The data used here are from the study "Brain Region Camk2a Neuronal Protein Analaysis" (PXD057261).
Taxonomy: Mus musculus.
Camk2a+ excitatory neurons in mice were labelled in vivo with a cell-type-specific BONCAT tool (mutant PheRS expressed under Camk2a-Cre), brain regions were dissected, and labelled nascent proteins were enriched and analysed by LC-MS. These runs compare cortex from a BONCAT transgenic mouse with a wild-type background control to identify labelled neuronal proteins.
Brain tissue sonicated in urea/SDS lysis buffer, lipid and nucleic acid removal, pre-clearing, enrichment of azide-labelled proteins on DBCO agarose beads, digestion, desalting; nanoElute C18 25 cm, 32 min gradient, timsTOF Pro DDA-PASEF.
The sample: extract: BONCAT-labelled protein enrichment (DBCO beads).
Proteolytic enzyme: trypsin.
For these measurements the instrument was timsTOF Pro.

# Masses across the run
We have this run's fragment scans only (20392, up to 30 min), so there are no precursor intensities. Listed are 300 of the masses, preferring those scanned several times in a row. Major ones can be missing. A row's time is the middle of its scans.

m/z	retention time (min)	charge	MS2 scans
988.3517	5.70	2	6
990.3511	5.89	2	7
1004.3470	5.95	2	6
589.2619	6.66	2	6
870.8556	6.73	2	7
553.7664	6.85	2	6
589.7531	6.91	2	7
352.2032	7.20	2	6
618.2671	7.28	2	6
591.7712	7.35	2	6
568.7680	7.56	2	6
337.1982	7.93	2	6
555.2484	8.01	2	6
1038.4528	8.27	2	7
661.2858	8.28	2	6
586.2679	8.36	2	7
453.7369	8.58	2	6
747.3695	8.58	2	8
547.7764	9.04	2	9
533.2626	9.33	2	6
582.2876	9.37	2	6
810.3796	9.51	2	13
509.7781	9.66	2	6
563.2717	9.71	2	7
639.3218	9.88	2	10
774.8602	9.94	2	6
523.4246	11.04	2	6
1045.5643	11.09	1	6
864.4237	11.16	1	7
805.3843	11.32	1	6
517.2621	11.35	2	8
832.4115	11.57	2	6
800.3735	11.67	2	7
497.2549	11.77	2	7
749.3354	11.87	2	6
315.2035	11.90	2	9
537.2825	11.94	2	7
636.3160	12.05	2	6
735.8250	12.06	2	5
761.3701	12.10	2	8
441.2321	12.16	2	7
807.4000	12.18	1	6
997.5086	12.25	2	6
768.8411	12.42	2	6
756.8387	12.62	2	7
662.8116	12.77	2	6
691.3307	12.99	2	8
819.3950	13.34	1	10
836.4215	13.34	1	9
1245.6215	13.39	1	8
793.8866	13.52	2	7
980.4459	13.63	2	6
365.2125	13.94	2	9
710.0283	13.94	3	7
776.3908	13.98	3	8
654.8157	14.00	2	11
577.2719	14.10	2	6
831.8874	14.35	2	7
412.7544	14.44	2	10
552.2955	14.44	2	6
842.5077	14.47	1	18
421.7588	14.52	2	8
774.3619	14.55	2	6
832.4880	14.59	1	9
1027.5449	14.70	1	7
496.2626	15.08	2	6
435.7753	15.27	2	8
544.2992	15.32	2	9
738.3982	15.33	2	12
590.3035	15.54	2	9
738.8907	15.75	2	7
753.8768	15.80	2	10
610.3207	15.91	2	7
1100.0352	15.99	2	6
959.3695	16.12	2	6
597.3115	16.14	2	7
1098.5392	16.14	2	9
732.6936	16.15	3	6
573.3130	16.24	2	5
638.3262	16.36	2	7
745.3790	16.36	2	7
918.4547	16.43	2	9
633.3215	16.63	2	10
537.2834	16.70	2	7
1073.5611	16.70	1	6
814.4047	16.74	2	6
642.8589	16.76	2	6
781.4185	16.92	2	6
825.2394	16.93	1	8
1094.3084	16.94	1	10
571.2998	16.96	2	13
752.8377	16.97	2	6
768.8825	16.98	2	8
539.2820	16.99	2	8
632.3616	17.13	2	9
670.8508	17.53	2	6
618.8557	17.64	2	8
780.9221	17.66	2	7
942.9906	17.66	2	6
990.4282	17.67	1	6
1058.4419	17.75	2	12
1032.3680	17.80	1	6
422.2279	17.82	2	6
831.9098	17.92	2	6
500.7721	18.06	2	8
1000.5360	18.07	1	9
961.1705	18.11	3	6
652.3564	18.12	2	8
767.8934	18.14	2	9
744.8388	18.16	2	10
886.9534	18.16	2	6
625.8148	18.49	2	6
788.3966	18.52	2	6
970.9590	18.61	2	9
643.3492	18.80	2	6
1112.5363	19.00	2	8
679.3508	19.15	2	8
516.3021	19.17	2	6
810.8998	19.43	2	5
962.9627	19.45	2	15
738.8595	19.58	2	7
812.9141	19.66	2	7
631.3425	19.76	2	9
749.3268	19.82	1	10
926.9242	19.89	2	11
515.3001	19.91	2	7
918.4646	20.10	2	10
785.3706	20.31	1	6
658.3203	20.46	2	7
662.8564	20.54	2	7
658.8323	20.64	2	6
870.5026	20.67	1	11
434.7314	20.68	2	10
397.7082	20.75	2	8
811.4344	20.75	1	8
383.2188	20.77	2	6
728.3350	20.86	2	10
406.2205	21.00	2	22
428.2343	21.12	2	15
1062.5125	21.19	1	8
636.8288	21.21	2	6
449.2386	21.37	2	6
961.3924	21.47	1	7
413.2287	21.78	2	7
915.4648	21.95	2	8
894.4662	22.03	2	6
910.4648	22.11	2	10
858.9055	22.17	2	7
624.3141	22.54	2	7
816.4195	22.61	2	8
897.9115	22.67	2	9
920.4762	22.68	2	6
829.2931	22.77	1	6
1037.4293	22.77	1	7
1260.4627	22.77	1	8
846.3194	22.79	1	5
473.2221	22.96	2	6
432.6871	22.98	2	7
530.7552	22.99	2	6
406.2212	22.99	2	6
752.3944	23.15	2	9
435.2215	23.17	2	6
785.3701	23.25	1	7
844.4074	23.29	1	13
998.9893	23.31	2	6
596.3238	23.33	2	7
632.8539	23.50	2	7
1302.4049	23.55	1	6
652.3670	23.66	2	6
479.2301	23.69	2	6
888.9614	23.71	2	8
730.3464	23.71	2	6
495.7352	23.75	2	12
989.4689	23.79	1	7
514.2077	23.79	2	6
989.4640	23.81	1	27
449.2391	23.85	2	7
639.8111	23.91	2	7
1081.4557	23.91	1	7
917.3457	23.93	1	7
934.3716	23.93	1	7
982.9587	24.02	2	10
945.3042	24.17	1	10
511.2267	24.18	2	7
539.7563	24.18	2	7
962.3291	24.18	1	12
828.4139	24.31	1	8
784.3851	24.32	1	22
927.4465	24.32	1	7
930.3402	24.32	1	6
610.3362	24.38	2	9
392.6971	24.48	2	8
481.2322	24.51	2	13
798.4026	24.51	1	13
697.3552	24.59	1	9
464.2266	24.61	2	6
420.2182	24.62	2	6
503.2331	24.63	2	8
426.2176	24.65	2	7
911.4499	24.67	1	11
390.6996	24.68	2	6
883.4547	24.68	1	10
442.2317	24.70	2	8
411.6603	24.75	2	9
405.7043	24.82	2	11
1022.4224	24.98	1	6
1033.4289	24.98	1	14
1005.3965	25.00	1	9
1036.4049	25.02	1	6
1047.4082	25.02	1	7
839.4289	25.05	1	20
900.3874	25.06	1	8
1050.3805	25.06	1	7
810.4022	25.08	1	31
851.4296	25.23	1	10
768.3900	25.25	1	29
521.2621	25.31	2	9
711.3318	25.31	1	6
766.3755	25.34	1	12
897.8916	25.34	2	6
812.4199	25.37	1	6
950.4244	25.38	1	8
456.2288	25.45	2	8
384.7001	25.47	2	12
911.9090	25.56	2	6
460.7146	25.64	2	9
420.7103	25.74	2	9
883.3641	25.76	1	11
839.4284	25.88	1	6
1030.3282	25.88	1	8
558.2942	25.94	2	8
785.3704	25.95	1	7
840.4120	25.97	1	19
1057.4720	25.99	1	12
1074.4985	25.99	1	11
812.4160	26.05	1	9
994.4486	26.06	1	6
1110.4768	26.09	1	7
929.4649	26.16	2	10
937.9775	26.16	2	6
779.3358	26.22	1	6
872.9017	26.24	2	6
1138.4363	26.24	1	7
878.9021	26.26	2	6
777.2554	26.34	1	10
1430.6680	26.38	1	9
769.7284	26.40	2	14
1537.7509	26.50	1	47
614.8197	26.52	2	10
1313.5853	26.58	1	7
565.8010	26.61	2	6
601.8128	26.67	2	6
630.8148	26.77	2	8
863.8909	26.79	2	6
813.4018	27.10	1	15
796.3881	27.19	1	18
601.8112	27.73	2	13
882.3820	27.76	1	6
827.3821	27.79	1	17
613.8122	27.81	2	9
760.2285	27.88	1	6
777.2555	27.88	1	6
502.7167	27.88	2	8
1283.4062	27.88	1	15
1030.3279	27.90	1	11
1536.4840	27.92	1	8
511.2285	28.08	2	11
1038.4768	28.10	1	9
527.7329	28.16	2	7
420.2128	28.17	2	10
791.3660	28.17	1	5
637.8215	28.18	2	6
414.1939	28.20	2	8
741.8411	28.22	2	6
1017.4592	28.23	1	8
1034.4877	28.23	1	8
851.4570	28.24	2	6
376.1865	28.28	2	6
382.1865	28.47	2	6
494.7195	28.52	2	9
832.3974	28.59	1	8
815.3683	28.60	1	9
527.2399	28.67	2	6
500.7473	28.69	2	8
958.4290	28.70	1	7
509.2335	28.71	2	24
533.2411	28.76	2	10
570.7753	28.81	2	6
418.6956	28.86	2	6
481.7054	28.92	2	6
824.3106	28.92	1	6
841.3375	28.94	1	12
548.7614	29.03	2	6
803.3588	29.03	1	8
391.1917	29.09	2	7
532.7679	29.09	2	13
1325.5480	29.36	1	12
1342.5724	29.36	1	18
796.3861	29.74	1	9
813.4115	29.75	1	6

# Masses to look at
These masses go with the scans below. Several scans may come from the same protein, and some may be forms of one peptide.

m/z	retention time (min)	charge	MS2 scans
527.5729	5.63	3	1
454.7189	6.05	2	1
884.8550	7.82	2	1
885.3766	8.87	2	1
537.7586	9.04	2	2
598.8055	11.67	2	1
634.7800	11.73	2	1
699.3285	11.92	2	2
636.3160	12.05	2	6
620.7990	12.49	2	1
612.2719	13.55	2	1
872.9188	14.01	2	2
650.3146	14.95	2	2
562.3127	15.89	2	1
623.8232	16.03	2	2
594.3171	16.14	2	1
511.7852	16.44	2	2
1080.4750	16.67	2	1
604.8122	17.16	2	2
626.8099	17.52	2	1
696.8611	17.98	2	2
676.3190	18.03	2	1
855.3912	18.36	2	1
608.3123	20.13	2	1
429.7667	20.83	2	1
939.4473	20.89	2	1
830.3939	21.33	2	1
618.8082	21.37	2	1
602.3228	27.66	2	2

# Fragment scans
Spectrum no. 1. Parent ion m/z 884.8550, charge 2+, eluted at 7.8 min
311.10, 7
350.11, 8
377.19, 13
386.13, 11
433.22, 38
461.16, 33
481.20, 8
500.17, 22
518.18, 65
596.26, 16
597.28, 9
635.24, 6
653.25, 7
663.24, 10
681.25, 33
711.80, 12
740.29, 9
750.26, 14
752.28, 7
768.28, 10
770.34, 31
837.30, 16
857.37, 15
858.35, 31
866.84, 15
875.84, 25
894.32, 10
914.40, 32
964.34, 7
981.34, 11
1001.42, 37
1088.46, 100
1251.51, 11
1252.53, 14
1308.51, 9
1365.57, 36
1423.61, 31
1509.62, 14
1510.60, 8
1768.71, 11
Matched peaks: 1088.46 y12; 518.18 b7; 433.22 y5; 1001.42 y11; 1365.57 y15; 681.25 b8; 461.16 b6; 914.40 y10; 770.34 y8; 875.84 p-H2O++; 500.17 b7-H2O; 837.30 b10-H2O; 857.37 y9; 750.26 b9-H2O; 1509.62 y17; 711.80 y16++; 386.13 b5-H2O; 1768.71 p; 981.34 b12-H2O; 1251.51 y13; 894.32 b11-H2O; 663.24 b8-H2O; 768.28 b9; 740.29 a9; 653.25 a8
Interpretation: (+27.99)-GSSSGGGYSSGSSSYGSGGR (likely); GSS(+27.99)SGGGYSSGSSSYGSGGR (unlikely); GS(+27.99)SSGGGYSSGSSSYGSGGR (unlikely)
Same sequence; the site is what is uncertain.
Protein: Keratin, type II cytoskeletal 2 epidermal (KRT2, P35908, Homo sapiens) (or a close relative), a common contaminant

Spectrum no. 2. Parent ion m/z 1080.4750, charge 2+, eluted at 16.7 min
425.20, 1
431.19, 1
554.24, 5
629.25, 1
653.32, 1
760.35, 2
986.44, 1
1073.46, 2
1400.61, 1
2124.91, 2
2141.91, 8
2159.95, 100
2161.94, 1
Matched peaks: 2159.95 p; 554.24 y4; 760.35 b7; 431.19 b4; 986.44 y16++; 629.25 b6-H2O; 425.20 y3; 1400.61 y11; 653.32 y5
Interpretation: TSQNSELNNM(+31.99)QDLVEDYK (unlikely)
Protein: Keratin, type II cytoskeletal 2 epidermal (KRT2, P35908, Homo sapiens) (or a close relative), a common contaminant, if the peptide is right

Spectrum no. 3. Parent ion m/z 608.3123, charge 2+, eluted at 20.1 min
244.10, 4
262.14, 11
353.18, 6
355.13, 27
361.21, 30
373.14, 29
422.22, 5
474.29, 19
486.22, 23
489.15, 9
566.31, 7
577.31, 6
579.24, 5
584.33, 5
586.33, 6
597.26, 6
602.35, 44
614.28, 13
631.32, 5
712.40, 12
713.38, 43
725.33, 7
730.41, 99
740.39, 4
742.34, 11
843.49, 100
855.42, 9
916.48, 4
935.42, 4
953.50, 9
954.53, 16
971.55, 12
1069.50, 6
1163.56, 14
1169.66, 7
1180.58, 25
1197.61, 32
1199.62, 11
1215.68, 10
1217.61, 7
Matched peaks: 843.49 y7; 730.41 y6; 602.35 y5; 713.38 y6-NH3; 361.21 y3; 373.14 b3; 355.13 b3-H2O; 486.22 b4; 474.29 y4; 954.53 y8-NH3; 614.28 b5; 712.40 y6-H2O; 971.55 y8; 262.14 y2; 742.34 b6; 855.42 b7; 597.26 b5-NH3; 584.33 y5-H2O
Interpretation: (+27.99)-DTQLQQIVDK (probable)
Protein: Calcineurin subunit B type 1 (Ppp3r1, Q63810)

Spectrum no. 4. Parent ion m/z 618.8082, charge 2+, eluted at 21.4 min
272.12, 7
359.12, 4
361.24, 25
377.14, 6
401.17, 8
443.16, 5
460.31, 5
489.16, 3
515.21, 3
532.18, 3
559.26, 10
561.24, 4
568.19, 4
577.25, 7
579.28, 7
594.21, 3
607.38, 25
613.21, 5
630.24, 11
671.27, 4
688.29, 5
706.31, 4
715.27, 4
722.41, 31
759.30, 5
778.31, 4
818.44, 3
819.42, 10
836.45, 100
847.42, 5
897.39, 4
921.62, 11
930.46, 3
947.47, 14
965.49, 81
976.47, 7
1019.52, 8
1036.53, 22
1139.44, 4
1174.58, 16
Matched peaks: 836.45 y7; 965.49 y8; 722.41 y6; 361.24 y3; 607.38 y5; 1036.53 y9; 947.47 y8-H2O; 630.24 b6; 819.42 y7-NH3; 401.17 b4; 1019.52 y9-NH3; 272.12 b3; 377.14 internal NDF; 460.31 y4; 759.30 b7-H2O; 613.21 b6-NH3; 359.12 internal END; 818.44 y7-H2O; 515.21 b5
Interpretation: (+27.99)-TAAENDFVTLK (probable)
Protein: Keratin, type II cytoskeletal 2 epidermal (KRT2, P35908, Homo sapiens) (or a close relative), a common contaminant

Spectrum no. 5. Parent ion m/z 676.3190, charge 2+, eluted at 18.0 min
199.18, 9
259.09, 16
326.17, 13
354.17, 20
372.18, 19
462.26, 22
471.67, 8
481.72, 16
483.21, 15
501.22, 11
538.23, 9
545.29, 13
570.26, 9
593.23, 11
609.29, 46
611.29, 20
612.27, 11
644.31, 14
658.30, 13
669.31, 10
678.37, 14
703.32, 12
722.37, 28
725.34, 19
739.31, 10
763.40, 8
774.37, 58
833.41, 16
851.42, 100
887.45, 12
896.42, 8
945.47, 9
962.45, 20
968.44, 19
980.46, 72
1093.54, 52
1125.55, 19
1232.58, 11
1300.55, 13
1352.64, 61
Matched peaks: 851.42 y7; 980.46 y8; 1093.54 y9; 609.29 y5; 722.37 y6; 462.26 y4; 962.45 y8-H2O; 354.17 b3-H2O; 725.34 b6-H2O; 372.18 b3; 833.41 y7-H2O; 259.09 b2; 481.72 y8-H2O++; 483.21 b4-H2O; 545.29 y5-CH4SO; 501.22 b4
Interpretation: EELEELM(+15.99)SDIK (confident)
Protein: Syntaxin-1A (Stx1a, O35526)

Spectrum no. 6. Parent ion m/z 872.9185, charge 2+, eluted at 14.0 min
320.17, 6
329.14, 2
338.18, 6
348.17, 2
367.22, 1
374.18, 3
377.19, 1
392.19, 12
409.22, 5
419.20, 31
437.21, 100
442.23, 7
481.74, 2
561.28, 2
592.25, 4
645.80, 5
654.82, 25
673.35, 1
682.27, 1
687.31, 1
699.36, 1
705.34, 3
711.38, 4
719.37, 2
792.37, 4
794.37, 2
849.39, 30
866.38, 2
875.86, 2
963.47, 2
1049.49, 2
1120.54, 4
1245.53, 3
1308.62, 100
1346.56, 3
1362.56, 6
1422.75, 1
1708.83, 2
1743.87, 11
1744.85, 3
Matched peaks: nothing assigned
Interpretation: none found

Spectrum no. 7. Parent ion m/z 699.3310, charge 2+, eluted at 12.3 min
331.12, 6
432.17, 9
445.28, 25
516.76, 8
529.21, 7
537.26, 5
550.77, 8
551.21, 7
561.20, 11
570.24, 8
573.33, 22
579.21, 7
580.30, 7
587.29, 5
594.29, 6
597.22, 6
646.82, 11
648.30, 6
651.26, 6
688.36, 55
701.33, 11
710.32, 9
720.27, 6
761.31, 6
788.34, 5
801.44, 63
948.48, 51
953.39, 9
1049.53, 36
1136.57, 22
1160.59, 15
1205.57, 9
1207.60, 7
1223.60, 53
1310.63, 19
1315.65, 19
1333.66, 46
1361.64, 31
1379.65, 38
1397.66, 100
Matched peaks: 1397.66 p; 801.44 y9; 688.36 y8; 1223.60 y13; 948.48 y10; 1049.53 y11; 445.28 y5; 1136.57 y12; 573.33 y7; 1310.63 y14; 646.82 y14-H2O++; 432.17 b5-H2O; 953.39 b10; 1205.57 y13-H2O; 516.76 y11-NH3++; 579.21 b6-H2O; 331.12 b4-H2O; 597.22 b6
Interpretation: SSSSTM(+15.99)LDGAGALGK (confident)
Protein: Membrane-associated phosphatidylinositol transfer protein 2 (Pitpnm2, Q6ZPQ6)

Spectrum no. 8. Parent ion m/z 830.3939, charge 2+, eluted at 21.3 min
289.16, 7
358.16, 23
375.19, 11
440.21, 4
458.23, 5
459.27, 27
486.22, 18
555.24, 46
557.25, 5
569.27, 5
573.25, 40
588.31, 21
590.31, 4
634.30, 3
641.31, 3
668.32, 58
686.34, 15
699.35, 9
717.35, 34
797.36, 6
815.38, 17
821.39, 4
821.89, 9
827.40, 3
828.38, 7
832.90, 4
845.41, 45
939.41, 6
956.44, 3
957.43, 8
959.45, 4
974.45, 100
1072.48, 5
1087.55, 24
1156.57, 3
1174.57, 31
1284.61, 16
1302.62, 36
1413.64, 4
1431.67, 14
Matched peaks: 974.45 y8; 668.32 b6-H2O; 555.24 b5-H2O; 845.41 y7; 573.25 b5; 1302.62 y11; 717.35 y6; 1174.57 y10; 459.27 y4; 1087.55 y9; 358.16 b3; 588.31 y5; 486.22 b4; 815.38 b7; 1284.61 y11-H2O; 686.34 b6; 1431.67 y12; 821.89 p-NH3++; 957.43 y8-NH3; 289.16 y2; 828.38 y7-NH3; 797.36 b7-H2O; 1072.48 b9; 458.23 a4; 1413.64 y12-H2O; 821.39 p-H2O++; 956.44 y8-H2O; 827.40 y7-H2O; 1156.57 y10-H2O
Interpretation: (+27.99)-SIEQSIEQEEGLNR (probable)
Protein: Syntaxin-1A (Stx1a, O35526)

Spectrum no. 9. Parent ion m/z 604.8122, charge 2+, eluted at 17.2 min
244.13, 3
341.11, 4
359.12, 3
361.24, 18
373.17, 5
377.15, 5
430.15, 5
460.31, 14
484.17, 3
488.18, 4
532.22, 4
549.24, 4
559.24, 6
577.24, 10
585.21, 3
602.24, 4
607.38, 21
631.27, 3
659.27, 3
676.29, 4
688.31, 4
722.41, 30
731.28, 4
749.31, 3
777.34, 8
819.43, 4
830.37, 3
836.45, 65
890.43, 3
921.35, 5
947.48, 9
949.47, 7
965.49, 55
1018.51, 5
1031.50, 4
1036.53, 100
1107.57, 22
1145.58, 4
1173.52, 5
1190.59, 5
Relative to scan 4, the neutral mass is about 27.99 Da lighter. Recurring here: scan 4's y3, y4, y5, y6, y7, y8 and y9. Moved by the same mass: scan 4's b3 to 244.13, b4 to 373.17, b6 to 602.24.
Matched peaks: 1036.53 y9; 836.45 y7; 965.49 y8; 722.41 y6; 1107.57 y10; 607.38 y5; 361.24 y3; 460.31 y4; 947.48 y8-H2O; 430.15 internal AEND; 1018.51 y9-H2O; 377.15 internal NDF; 373.17 b4; 602.24 b6; 819.43 y7-NH3; 359.12 internal END; 749.31 b7; 830.37 b8-H2O; 585.21 b6-NH3; 244.13 b3
Interpretation: TAAENDFVTLK (confident)
Protein: Keratin, type II cytoskeletal 2 epidermal (KRT2, P35908, Homo sapiens) (or a close relative), a common contaminant

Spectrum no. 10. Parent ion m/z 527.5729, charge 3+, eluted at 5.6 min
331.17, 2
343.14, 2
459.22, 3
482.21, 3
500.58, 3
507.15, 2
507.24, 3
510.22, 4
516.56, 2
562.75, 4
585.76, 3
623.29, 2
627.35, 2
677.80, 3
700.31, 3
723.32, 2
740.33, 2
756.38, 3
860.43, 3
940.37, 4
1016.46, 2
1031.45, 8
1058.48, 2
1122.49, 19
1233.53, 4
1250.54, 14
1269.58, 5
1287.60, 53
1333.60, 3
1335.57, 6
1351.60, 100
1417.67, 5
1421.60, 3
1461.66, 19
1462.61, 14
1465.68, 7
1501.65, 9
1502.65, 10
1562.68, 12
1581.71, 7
Matched peaks: 1351.60 y11; 1287.60 y11-CH4SO; 1122.49 y9; 1461.66 y12-H2O; 1250.54 y10; 1462.61 y12-NH3; 1233.53 y10-NH3; 1333.60 y11-H2O; 756.38 y6-NH3; 459.22 b4; 860.43 y7; 740.33 y12++; 331.17 b3
Interpretation: TQTQM(+15.99)DSEQRGQR (probable)
Protein: Membrane-associated phosphatidylinositol transfer protein 2 (Pitpnm2, Q6ZPQ6)

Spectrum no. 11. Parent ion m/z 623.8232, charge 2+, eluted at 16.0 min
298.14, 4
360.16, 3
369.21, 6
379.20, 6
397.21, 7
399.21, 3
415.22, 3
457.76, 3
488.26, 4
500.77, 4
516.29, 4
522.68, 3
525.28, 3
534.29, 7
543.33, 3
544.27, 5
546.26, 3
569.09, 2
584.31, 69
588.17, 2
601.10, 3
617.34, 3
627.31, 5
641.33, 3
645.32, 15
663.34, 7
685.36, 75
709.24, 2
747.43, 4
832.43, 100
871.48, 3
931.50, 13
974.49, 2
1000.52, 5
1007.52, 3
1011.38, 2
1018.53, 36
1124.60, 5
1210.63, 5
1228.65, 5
Matched peaks: 832.43 y7; 685.36 y6; 584.31 y5; 1018.53 y9; 645.32 b6-H2O; 931.50 y8; 663.34 b6; 397.21 b4-H2O; 544.27 b5-H2O; 1000.52 y9-H2O; 298.14 b3-H2O; 500.77 y9-H2O++; 415.22 b4
Interpretation: EVSVFTPSQPR (confident)
Protein: Membrane-associated phosphatidylinositol transfer protein 2 (Pitpnm2, Q6ZPQ6)

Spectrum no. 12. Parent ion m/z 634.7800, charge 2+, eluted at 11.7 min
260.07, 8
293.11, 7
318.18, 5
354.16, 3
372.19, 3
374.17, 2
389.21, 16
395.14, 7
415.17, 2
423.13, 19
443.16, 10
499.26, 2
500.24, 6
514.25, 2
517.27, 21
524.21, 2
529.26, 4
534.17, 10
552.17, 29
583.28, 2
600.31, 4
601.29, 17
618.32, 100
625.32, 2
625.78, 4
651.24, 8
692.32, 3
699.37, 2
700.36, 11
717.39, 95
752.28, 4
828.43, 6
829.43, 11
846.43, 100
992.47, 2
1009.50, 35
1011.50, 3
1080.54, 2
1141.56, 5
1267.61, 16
Matched peaks: 846.43 y8; 618.32 y6; 717.39 y7; 1009.50 y9; 552.17 b4; 517.27 y5; 423.13 b3; 601.29 y6-NH3; 389.21 y4; 700.36 y7-NH3; 534.17 b4-H2O; 260.07 b2; 651.24 b5; 293.11 internal YE; 395.14 a3; 828.43 y8-H2O; 500.24 y5-NH3; 318.18 y3; 752.28 b6; 600.31 y6-H2O; 625.78 p-H2O++; 372.19 y4-NH3; 1080.54 y10; 699.37 y7-H2O; 992.47 y9-NH3
Interpretation: (+27.99)-C(+57.02)AYEVTQANGK (probable)
Protein: Syntaxin-binding protein 1 (Stxbp1, O08599)

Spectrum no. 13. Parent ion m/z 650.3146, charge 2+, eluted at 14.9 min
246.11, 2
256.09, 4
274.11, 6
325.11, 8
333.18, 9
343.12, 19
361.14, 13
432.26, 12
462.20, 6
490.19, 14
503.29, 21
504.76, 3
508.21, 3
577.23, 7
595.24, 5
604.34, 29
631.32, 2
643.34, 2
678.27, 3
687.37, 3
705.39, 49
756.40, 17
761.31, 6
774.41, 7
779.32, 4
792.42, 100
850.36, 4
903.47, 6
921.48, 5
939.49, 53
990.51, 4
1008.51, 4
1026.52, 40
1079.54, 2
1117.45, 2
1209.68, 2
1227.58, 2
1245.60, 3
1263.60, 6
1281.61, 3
Matched peaks: 792.42 y8; 939.49 y9; 705.39 y7; 1026.52 y10; 604.34 y6; 503.29 y5; 343.12 b4-H2O; 490.19 b5-H2O; 361.14 b4; 432.26 y4; 774.41 y8-H2O; 274.11 b3; 595.24 b6; 921.48 y9-H2O; 850.36 b9-H2O; 1008.51 y10-H2O; 256.09 b3-H2O; 779.32 b8-H2O; 678.27 b7-H2O; 687.37 y7-H2O; 508.21 b5; 504.76 y10-H2O++; 1079.54 y11-H2O
Interpretation: (+27.99)-SSASFSTTAVSAR (probable)
Protein: Syntaxin-binding protein 1 (Stxbp1, O08599)

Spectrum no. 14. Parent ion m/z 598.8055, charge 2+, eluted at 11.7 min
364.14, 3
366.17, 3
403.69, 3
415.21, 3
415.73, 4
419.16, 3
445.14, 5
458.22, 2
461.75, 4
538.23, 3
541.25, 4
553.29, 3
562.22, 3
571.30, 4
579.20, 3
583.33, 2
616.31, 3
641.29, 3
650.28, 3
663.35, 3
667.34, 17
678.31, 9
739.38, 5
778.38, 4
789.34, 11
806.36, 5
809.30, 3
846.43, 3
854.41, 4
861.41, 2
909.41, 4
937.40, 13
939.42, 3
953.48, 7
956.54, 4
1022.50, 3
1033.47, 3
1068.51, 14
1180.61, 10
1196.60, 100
Matched peaks: 1196.60 p; 1068.51 y9; 937.40 b8; 789.34 b7-NH3; 953.48 y8; 806.36 b7; 739.38 y6; 909.41 a8; 854.41 y7; 403.69 b7++; 1033.47 b9-NH3; 458.22 b4
Interpretation: KDVDNAYMIK (confident)
Protein: Keratin, type II cytoskeletal 2 epidermal (KRT2, P35908, Homo sapiens) (or a close relative), a common contaminant

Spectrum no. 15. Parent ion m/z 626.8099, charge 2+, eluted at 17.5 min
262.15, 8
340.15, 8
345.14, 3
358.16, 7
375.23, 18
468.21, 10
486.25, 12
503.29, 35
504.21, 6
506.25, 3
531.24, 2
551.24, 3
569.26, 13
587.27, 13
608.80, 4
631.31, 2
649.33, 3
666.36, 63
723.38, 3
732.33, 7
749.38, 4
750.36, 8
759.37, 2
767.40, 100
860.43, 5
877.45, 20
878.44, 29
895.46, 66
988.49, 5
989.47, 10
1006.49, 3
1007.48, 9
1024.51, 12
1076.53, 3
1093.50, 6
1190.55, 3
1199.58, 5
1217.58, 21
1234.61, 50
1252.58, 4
Matched peaks: 767.40 y6; 895.46 y7; 666.36 y5; 503.29 y4; 878.44 y7-NH3; 877.45 y7-H2O; 375.23 y3; 569.26 b5-H2O; 587.27 b5; 1024.51 y8; 468.21 b4-H2O; 1007.48 y8-NH3; 340.15 b3-H2O; 262.15 y2; 358.16 b3; 1006.49 y8-H2O; 649.33 y5-NH3; 345.14 internal SEQ
Interpretation: (+27.99)-ISEQTYQLSR (probable)
Protein: Syntaxin-binding protein 1 (Stxbp1, O08599)

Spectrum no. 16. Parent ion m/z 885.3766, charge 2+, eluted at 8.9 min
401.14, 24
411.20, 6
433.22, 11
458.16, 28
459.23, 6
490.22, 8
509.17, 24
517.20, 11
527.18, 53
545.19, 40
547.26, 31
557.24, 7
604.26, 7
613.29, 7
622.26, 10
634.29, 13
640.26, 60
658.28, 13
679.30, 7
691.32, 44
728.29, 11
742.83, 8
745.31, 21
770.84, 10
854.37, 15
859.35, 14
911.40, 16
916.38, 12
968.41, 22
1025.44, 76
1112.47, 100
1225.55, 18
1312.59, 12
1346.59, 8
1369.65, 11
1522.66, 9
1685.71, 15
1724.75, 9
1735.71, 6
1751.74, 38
Matched peaks: 1112.47 y14; 1025.44 y13; 640.26 b9-H2O; 527.18 b8-H2O; 691.32 y9; 545.19 b8; 547.26 y7; 458.16 b7; 401.14 b6; 968.41 y12; 745.31 b10; 1225.55 y15; 911.40 y11; 854.37 y10; 859.35 b12; 634.29 y8; 658.28 b9; 1312.59 y16; 916.38 b13; 517.20 a8; 433.22 y5; 770.84 y20++; 1522.66 y20-H2O; 613.29 y15++
Interpretation: (+27.99)-GGSGGGGSISGGGYGSGGGSGGR (probable)
Protein: Keratin, type II cytoskeletal 2 epidermal (KRT2, P35908, Homo sapiens) (or a close relative), a common contaminant

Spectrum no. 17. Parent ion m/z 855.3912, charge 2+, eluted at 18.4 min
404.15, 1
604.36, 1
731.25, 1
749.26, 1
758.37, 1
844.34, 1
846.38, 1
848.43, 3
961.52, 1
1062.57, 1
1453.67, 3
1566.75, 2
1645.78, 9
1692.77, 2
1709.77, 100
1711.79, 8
Matched peaks: 1709.77 p; 1453.67 y12; 848.43 y7; 1566.75 y13; 961.52 y8; 846.38 p-H2O++; 1062.57 y9; 731.25 b6-H2O; 404.15 b3; 749.26 b6; 844.34 b7-H2O; 604.36 y5
Interpretation: (+27.99)-DIM(+15.99)EDTIEDKLDTK (possible)
Protein: Syntaxin-binding protein 1 (Stxbp1, O08599), if the peptide is right

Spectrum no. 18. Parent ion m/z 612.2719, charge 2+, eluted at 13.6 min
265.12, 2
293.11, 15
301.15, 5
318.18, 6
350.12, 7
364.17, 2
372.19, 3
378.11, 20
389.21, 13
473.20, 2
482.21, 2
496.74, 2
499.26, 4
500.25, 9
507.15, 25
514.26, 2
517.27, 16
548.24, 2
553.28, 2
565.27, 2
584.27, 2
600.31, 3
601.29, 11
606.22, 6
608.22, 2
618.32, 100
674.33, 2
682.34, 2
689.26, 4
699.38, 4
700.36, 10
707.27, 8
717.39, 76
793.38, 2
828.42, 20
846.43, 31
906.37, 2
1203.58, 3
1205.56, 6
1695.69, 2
Relative to scan 12, the neutral mass is about 45.02 Da lighter. Recurring here: scan 12's y3, y4, y5, y6, y7 and y8. Moved by the same mass: scan 12's b3 to 378.11, b4 to 507.15, b5 to 606.22, b6 to 707.27.
Matched peaks: 618.32 y6; 717.39 y7; 846.43 y8; 507.15 b4; 378.11 b3; 828.42 y8-H2O; 517.27 y5; 293.11 internal YE; 389.21 y4; 601.29 y6-NH3; 700.36 y7-NH3; 500.25 y5-NH3; 707.27 b6; 350.12 a3; 318.18 y3; 606.22 b5; 301.15 y3-NH3; 689.26 b6-H2O; 699.38 y7-H2O; 372.19 y4-NH3; 600.31 y6-H2O; 265.12 internal YE-CO; 496.74 y9-NH3++; 906.37 b8
Interpretation: C(+39.99)AYEVTQANGK (likely)
Protein: Syntaxin-binding protein 1 (Stxbp1, O08599), if the peptide is right

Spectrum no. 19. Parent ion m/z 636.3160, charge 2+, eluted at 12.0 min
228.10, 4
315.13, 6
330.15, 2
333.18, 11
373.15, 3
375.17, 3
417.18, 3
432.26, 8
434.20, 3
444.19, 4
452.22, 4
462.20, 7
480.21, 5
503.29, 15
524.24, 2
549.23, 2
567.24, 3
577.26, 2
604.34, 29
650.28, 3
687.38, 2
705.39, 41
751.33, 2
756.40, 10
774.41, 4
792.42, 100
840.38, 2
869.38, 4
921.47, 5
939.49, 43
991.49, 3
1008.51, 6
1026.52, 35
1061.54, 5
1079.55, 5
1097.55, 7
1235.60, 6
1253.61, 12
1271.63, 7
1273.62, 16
Compared with scan 13, the neutral mass is about 28.00 Da lighter. The peaks in common include scan 13's y4, y5, y6, y7, y8, y9 and y10. Shifted by that mass: that scan's b5 to 480.21, b6 to 567.24.
Matched peaks: 792.42 y8; 939.49 y9; 705.39 y7; 1026.52 y10; 604.34 y6; 503.29 y5; 432.26 y4; 462.20 b5-H2O; 1097.55 y11; 1271.63 p; 315.13 b4-H2O; 1008.51 y10-H2O; 1079.55 y11-H2O; 480.21 b5; 228.10 b3-H2O; 774.41 y8-H2O; 567.24 b6; 650.28 b7-H2O; 687.38 y7-H2O; 549.23 b6-H2O; 751.33 b8-H2O; 840.38 b9
Interpretation: SSASFSTTAVSAR (confident)
Protein: Syntaxin-binding protein 1 (Stxbp1, O08599)

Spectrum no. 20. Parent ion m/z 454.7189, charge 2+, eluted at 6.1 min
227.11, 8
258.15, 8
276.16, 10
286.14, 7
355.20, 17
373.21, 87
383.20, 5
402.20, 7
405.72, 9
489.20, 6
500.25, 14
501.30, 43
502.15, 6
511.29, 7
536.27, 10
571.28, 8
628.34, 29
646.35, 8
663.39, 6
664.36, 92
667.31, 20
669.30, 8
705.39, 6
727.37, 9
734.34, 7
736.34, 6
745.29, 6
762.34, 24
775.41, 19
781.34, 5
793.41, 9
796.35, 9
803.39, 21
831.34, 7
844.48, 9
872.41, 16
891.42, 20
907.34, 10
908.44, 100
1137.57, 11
Matched peaks: 908.44 p; 664.36 y5; 373.21 y3; 501.30 y4; 762.34 b6; 775.41 y6-H2O; 355.20 y3-H2O; 276.16 y2; 793.41 y6; 258.15 y2-H2O; 646.35 y5-H2O; 734.34 a6; 745.29 b6-NH3
Interpretation: DEYKPEK (confident)
Protein: PH and SEC7 domain-containing protein 3 (Psd3, Q2PFD7)

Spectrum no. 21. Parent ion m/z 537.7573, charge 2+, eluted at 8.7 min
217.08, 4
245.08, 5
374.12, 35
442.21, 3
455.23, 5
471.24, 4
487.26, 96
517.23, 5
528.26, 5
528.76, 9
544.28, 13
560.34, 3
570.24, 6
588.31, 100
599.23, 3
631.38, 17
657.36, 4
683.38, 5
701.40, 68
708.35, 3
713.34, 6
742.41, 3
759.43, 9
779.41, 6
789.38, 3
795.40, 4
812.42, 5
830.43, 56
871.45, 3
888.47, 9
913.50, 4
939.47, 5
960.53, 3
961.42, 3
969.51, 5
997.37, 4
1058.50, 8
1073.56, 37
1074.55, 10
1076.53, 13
Matched peaks: 588.31 y5; 487.26 y4; 701.40 y6; 830.43 y7; 374.12 b3; 528.76 p-H2O++; 570.24 b5-H2O; 683.38 y6-H2O; 245.08 b2; 812.42 y7-H2O; 217.08 a2
Interpretation: DEELTPSQR (confident)
Protein: Membrane-bound glycerophospholipid O-acyltransferase 2 (Mboat2, Q8R3I2)

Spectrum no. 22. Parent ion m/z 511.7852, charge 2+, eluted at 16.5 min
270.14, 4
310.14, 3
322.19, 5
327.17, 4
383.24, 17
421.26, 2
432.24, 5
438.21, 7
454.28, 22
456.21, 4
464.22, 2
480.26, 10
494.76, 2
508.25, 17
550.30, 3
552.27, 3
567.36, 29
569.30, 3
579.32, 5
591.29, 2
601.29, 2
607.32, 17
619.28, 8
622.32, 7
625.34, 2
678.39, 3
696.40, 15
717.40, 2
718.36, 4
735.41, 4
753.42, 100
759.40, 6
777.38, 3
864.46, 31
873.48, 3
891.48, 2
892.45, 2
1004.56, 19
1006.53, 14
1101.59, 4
Matched peaks: 753.42 y7; 864.46 y8-NH3; 567.36 y5; 454.28 y4; 383.24 y3; 696.40 y6; 438.21 b4-H2O; 622.32 b6-H2O; 322.19 internal IAH; 432.24 y8-H2O++; 456.21 b4; 327.17 b3; 735.41 y7-H2O; 552.27 b5-NH3; 569.30 b5; 310.14 b3-NH3; 678.39 y6-H2O; 777.38 b7; 421.26 internal IAHV
Interpretation: (+27.99)-LQGEIAHVK (probable)
Protein: Keratin, type II cytoskeletal 2 epidermal (KRT2, P35908, Homo sapiens) (or a close relative), a common contaminant

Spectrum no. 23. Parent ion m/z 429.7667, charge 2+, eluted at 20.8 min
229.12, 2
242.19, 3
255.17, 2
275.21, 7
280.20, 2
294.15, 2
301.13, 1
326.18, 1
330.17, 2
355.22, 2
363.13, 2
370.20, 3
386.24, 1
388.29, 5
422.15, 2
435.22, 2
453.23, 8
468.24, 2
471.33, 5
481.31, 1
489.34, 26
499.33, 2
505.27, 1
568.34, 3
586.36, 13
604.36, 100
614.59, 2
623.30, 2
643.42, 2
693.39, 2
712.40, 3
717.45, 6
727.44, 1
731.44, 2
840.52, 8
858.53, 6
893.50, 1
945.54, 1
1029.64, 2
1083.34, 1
Matched peaks: 604.36 y5; 489.34 y4; 586.36 y5-H2O; 453.23 b4-H2O; 275.21 y2; 717.45 y6; 858.53 p; 388.29 y3; 471.33 y4-H2O; 370.20 b3; 229.12 internal LD; 255.17 b2
Interpretation: (+27.99)-LLDTLKK (probable)
Protein: Syntaxin-binding protein 1 (Stxbp1, O08599)

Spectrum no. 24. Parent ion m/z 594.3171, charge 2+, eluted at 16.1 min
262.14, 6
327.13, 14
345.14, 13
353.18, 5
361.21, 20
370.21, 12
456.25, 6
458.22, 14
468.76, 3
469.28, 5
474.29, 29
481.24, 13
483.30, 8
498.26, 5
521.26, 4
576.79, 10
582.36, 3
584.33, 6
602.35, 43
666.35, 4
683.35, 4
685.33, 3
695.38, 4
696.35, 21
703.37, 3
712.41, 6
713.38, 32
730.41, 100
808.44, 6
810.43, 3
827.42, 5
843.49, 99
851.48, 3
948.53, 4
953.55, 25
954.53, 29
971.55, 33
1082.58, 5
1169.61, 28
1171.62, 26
Compared with scan 3, this peptide measures about 27.99 Da lighter. Recurring here: scan 3's y2, y3, y4, y5, y6, y7 and y8. Moved by the same mass: that scan's b3 to 345.14, b4 to 458.22, b7 to 827.42.
Matched peaks: 730.41 y6; 843.49 y7; 602.35 y5; 971.55 y8; 713.38 y6-NH3; 474.29 y4; 954.53 y8-NH3; 953.55 y8-H2O; 361.21 y3; 327.13 b3-H2O; 458.22 b4; 345.14 b3; 370.21 internal QLQ; 483.30 internal LQQI; 584.33 y5-H2O; 712.41 y6-H2O; 262.14 y2; 469.28 internal QQIV; 498.26 internal QLQQ; 827.42 b7
Interpretation: DTQLQQIVDK (confident)
Protein: Calcineurin subunit B type 1 (Ppp3r1, Q63810)

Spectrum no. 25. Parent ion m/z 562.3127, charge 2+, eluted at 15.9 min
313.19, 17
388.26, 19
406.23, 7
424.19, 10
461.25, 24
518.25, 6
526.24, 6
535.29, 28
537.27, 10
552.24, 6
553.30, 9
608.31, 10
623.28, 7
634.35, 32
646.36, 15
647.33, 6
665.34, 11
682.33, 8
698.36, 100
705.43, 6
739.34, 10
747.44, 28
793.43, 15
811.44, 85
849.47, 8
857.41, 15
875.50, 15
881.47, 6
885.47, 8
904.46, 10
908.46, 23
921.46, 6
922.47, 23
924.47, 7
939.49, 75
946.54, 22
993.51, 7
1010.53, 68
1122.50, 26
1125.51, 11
Matched peaks: 698.36 y5; 811.44 y6; 939.49 y7; 1010.53 y8; 634.35 y5-CH4SO; 535.29 y4; 747.44 y6-CH4SO; 922.47 y7-NH3; 388.26 y3; 313.19 b3; 875.50 y7-CH4SO; 424.19 internal LYM(+15.99); 537.27 internal LYM(+15.99)I; 553.30 p-H2O++; 849.47 b7; 993.51 y8-NH3; 406.23 y6++
Interpretation: IAQLYM(+15.99)IQK (confident)
Protein: Membrane-associated phosphatidylinositol transfer protein 2 (Pitpnm2, Q6ZPQ6)

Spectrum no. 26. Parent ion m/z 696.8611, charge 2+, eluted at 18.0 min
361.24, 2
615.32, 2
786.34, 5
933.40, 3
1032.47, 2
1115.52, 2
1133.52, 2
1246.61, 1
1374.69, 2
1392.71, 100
Matched peaks: 1392.71 p; 786.34 b7; 933.40 b8; 1032.47 b9; 1133.52 b10; 1115.52 b10-H2O; 361.24 y3; 1246.61 b11
Interpretation: (+27.99)-RTAAENDFVTLK (unlikely)
Protein: Keratin, type II cytoskeletal 2 epidermal (KRT2, P35908, Homo sapiens) (or a close relative), a common contaminant, if the peptide is right

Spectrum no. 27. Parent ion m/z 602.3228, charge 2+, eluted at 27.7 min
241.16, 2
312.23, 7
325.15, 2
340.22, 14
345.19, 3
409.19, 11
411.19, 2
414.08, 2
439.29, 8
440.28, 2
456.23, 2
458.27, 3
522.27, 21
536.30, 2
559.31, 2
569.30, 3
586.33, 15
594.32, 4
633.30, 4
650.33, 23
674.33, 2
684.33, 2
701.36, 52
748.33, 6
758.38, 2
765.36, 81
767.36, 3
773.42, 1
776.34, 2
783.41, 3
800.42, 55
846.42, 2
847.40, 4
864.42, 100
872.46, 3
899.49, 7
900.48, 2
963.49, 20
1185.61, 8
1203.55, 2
Matched peaks: 864.42 y7; 765.36 y6; 800.42 y7-CH4SO; 701.36 y6-CH4SO; 650.33 y5; 522.27 y4; 963.49 y8; 586.33 y5-CH4SO; 340.22 b3; 409.19 y3; 439.29 b4; 312.23 a3; 899.49 y8-CH4SO; 748.33 y6-NH3; 847.40 y7-NH3; 633.30 y5-NH3; 458.27 y4-CH4SO; 345.19 y3-CH4SO; 846.42 y7-H2O; 241.16 b2
Interpretation: (+27.99)-VLVVDQLSM(+15.99)R (probable)
Protein: Syntaxin-binding protein 1 (Stxbp1, O08599)

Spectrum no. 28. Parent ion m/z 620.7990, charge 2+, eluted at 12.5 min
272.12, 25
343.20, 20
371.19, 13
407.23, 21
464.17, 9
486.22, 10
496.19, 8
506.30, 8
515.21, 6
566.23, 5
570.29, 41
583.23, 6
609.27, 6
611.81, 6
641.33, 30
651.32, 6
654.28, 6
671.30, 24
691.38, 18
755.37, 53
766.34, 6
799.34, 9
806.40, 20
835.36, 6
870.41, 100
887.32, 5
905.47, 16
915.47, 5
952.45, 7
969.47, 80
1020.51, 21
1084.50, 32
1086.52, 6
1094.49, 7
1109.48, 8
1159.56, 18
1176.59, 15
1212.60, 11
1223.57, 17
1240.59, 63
Matched peaks: 870.41 y7; 969.47 y8; 1240.59 p; 755.37 y6; 570.29 y4; 1084.50 y9; 641.33 y5; 272.12 b2; 671.30 b6; 407.23 y3; 343.20 a3; 806.40 y7-CH4SO; 691.38 y6-CH4SO; 905.47 y8-CH4SO; 371.19 b3; 486.22 b4; 464.17 internal DNAY; 496.19 internal NAYM(+15.99); 952.45 y8-NH3; 1094.49 b9; 583.23 b5-NH3; 654.28 b6-NH3
Interpretation: (+27.99)-KDVDNAYM(+15.99)IK (likely); K(+27.99)DVDNAYM(+15.99)IK (unlikely)
Same sequence; the site is what is uncertain.
Protein: Keratin, type II cytoskeletal 2 epidermal (KRT2, P35908, Homo sapiens) (or a close relative), a common contaminant

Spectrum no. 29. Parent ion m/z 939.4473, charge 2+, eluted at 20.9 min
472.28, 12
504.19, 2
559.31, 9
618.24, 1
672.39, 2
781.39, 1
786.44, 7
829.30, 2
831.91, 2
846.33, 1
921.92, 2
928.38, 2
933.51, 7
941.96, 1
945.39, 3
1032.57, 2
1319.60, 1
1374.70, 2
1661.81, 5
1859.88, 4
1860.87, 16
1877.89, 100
Matched peaks: 1877.89 p; 472.28 y4; 559.31 y5; 786.44 y7; 933.51 y8; 1661.81 y15; 945.39 b9; 672.39 y6; 504.19 b5; 829.30 b8-NH3; 1374.70 y12; 1032.57 y9; 846.33 b8; 1319.60 b12; 618.24 b6
Interpretation: TDTGENNNVFNLSPVEK (confident)
Protein: Membrane-associated phosphatidylinositol transfer protein 2 (Pitpnm2, Q6ZPQ6)

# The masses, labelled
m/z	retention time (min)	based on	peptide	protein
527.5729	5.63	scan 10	TQTQM(+15.99)DSEQRGQR	Pitpnm2
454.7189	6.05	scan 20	DEYKPEK	Psd3
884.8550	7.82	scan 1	(+27.99)-GSSSGGGYSSGSSSYGSGGR (site uncertain)	KRT2 of Homo sapiens (or a close relative), a contaminant
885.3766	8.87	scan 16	(+27.99)-GGSGGGGSISGGGYGSGGGSGGR	KRT2 of Homo sapiens (or a close relative), a contaminant
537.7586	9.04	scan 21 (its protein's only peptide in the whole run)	DEELTPSQR	Mboat2 (rests on one peptide)
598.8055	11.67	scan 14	KDVDNAYMIK	KRT2 of Homo sapiens (or a close relative), a contaminant
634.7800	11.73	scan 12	(+27.99)-C(+57.02)AYEVTQANGK	Stxbp1
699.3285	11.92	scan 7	SSSSTM(+15.99)LDGAGALGK	Pitpnm2
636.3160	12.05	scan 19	SSASFSTTAVSAR	Stxbp1
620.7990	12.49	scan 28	(+27.99)-KDVDNAYM(+15.99)IK (site uncertain)	KRT2 of Homo sapiens (or a close relative), a contaminant
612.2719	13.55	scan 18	C(+39.99)AYEVTQANGK (uncertain)	Stxbp1, if the peptide is right
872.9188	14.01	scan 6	no label	-
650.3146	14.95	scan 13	(+27.99)-SSASFSTTAVSAR	Stxbp1
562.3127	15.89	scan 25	IAQLYM(+15.99)IQK	Pitpnm2
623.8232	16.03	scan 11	EVSVFTPSQPR	Pitpnm2
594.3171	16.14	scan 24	DTQLQQIVDK	Ppp3r1
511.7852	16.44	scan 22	(+27.99)-LQGEIAHVK	KRT2 of Homo sapiens (or a close relative), a contaminant
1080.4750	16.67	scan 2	TSQNSELNNM(+31.99)QDLVEDYK (only a guess)	KRT2 of Homo sapiens (or a close relative), a contaminant, if the peptide is right
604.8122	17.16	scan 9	TAAENDFVTLK	KRT2 of Homo sapiens (or a close relative), a contaminant
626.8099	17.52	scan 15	(+27.99)-ISEQTYQLSR	Stxbp1
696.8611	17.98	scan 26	(+27.99)-RTAAENDFVTLK (only a guess)	KRT2 of Homo sapiens (or a close relative), a contaminant, if the peptide is right
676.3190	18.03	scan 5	EELEELM(+15.99)SDIK	Stx1a
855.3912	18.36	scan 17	(+27.99)-DIM(+15.99)EDTIEDKLDTK (only a guess)	Stxbp1, if the peptide is right
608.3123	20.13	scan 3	(+27.99)-DTQLQQIVDK	Ppp3r1
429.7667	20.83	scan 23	(+27.99)-LLDTLKK	Stxbp1
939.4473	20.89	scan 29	TDTGENNNVFNLSPVEK	Pitpnm2
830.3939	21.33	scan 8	(+27.99)-SIEQSIEQEEGLNR	Stx1a
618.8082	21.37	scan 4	(+27.99)-TAAENDFVTLK	KRT2 of Homo sapiens (or a close relative), a contaminant
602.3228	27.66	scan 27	(+27.99)-VLVVDQLSM(+15.99)R	Stxbp1

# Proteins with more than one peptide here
- Scans 1, 4, 9, 14, 16, 22 and 28: 5 peptides of Keratin, type II cytoskeletal 2 epidermal (KRT2, P35908, Homo sapiens), a common contaminant. These scans cover residues 276-296, 406-414, 525-544 and 550-572 of its 639 residues. Scans 2 and 26 may belong here too.
- Scans 5 and 8: 2 peptides of Syntaxin-1A (Stx1a, O35526). These scans cover residues 73-83 and 95-108 of its 288 residues.
- Scans 7, 10, 11, 25 and 29: 5 peptides of Membrane-associated phosphatidylinositol transfer protein 2 (Pitpnm2, Q6ZPQ6). These scans cover residues 19-27, 117-133, 686-700, 962-972 and 1297-1309 of its 1335 residues.
- Scans 12, 13, 15, 19, 23 and 27: 5 peptides of Syntaxin-binding protein 1 (Stxbp1, O08599). These scans cover residues 30-39, 468-477, 506-518, 552-562 and 578-584 of its 594 residues. Scans 17 and 18 may belong here too.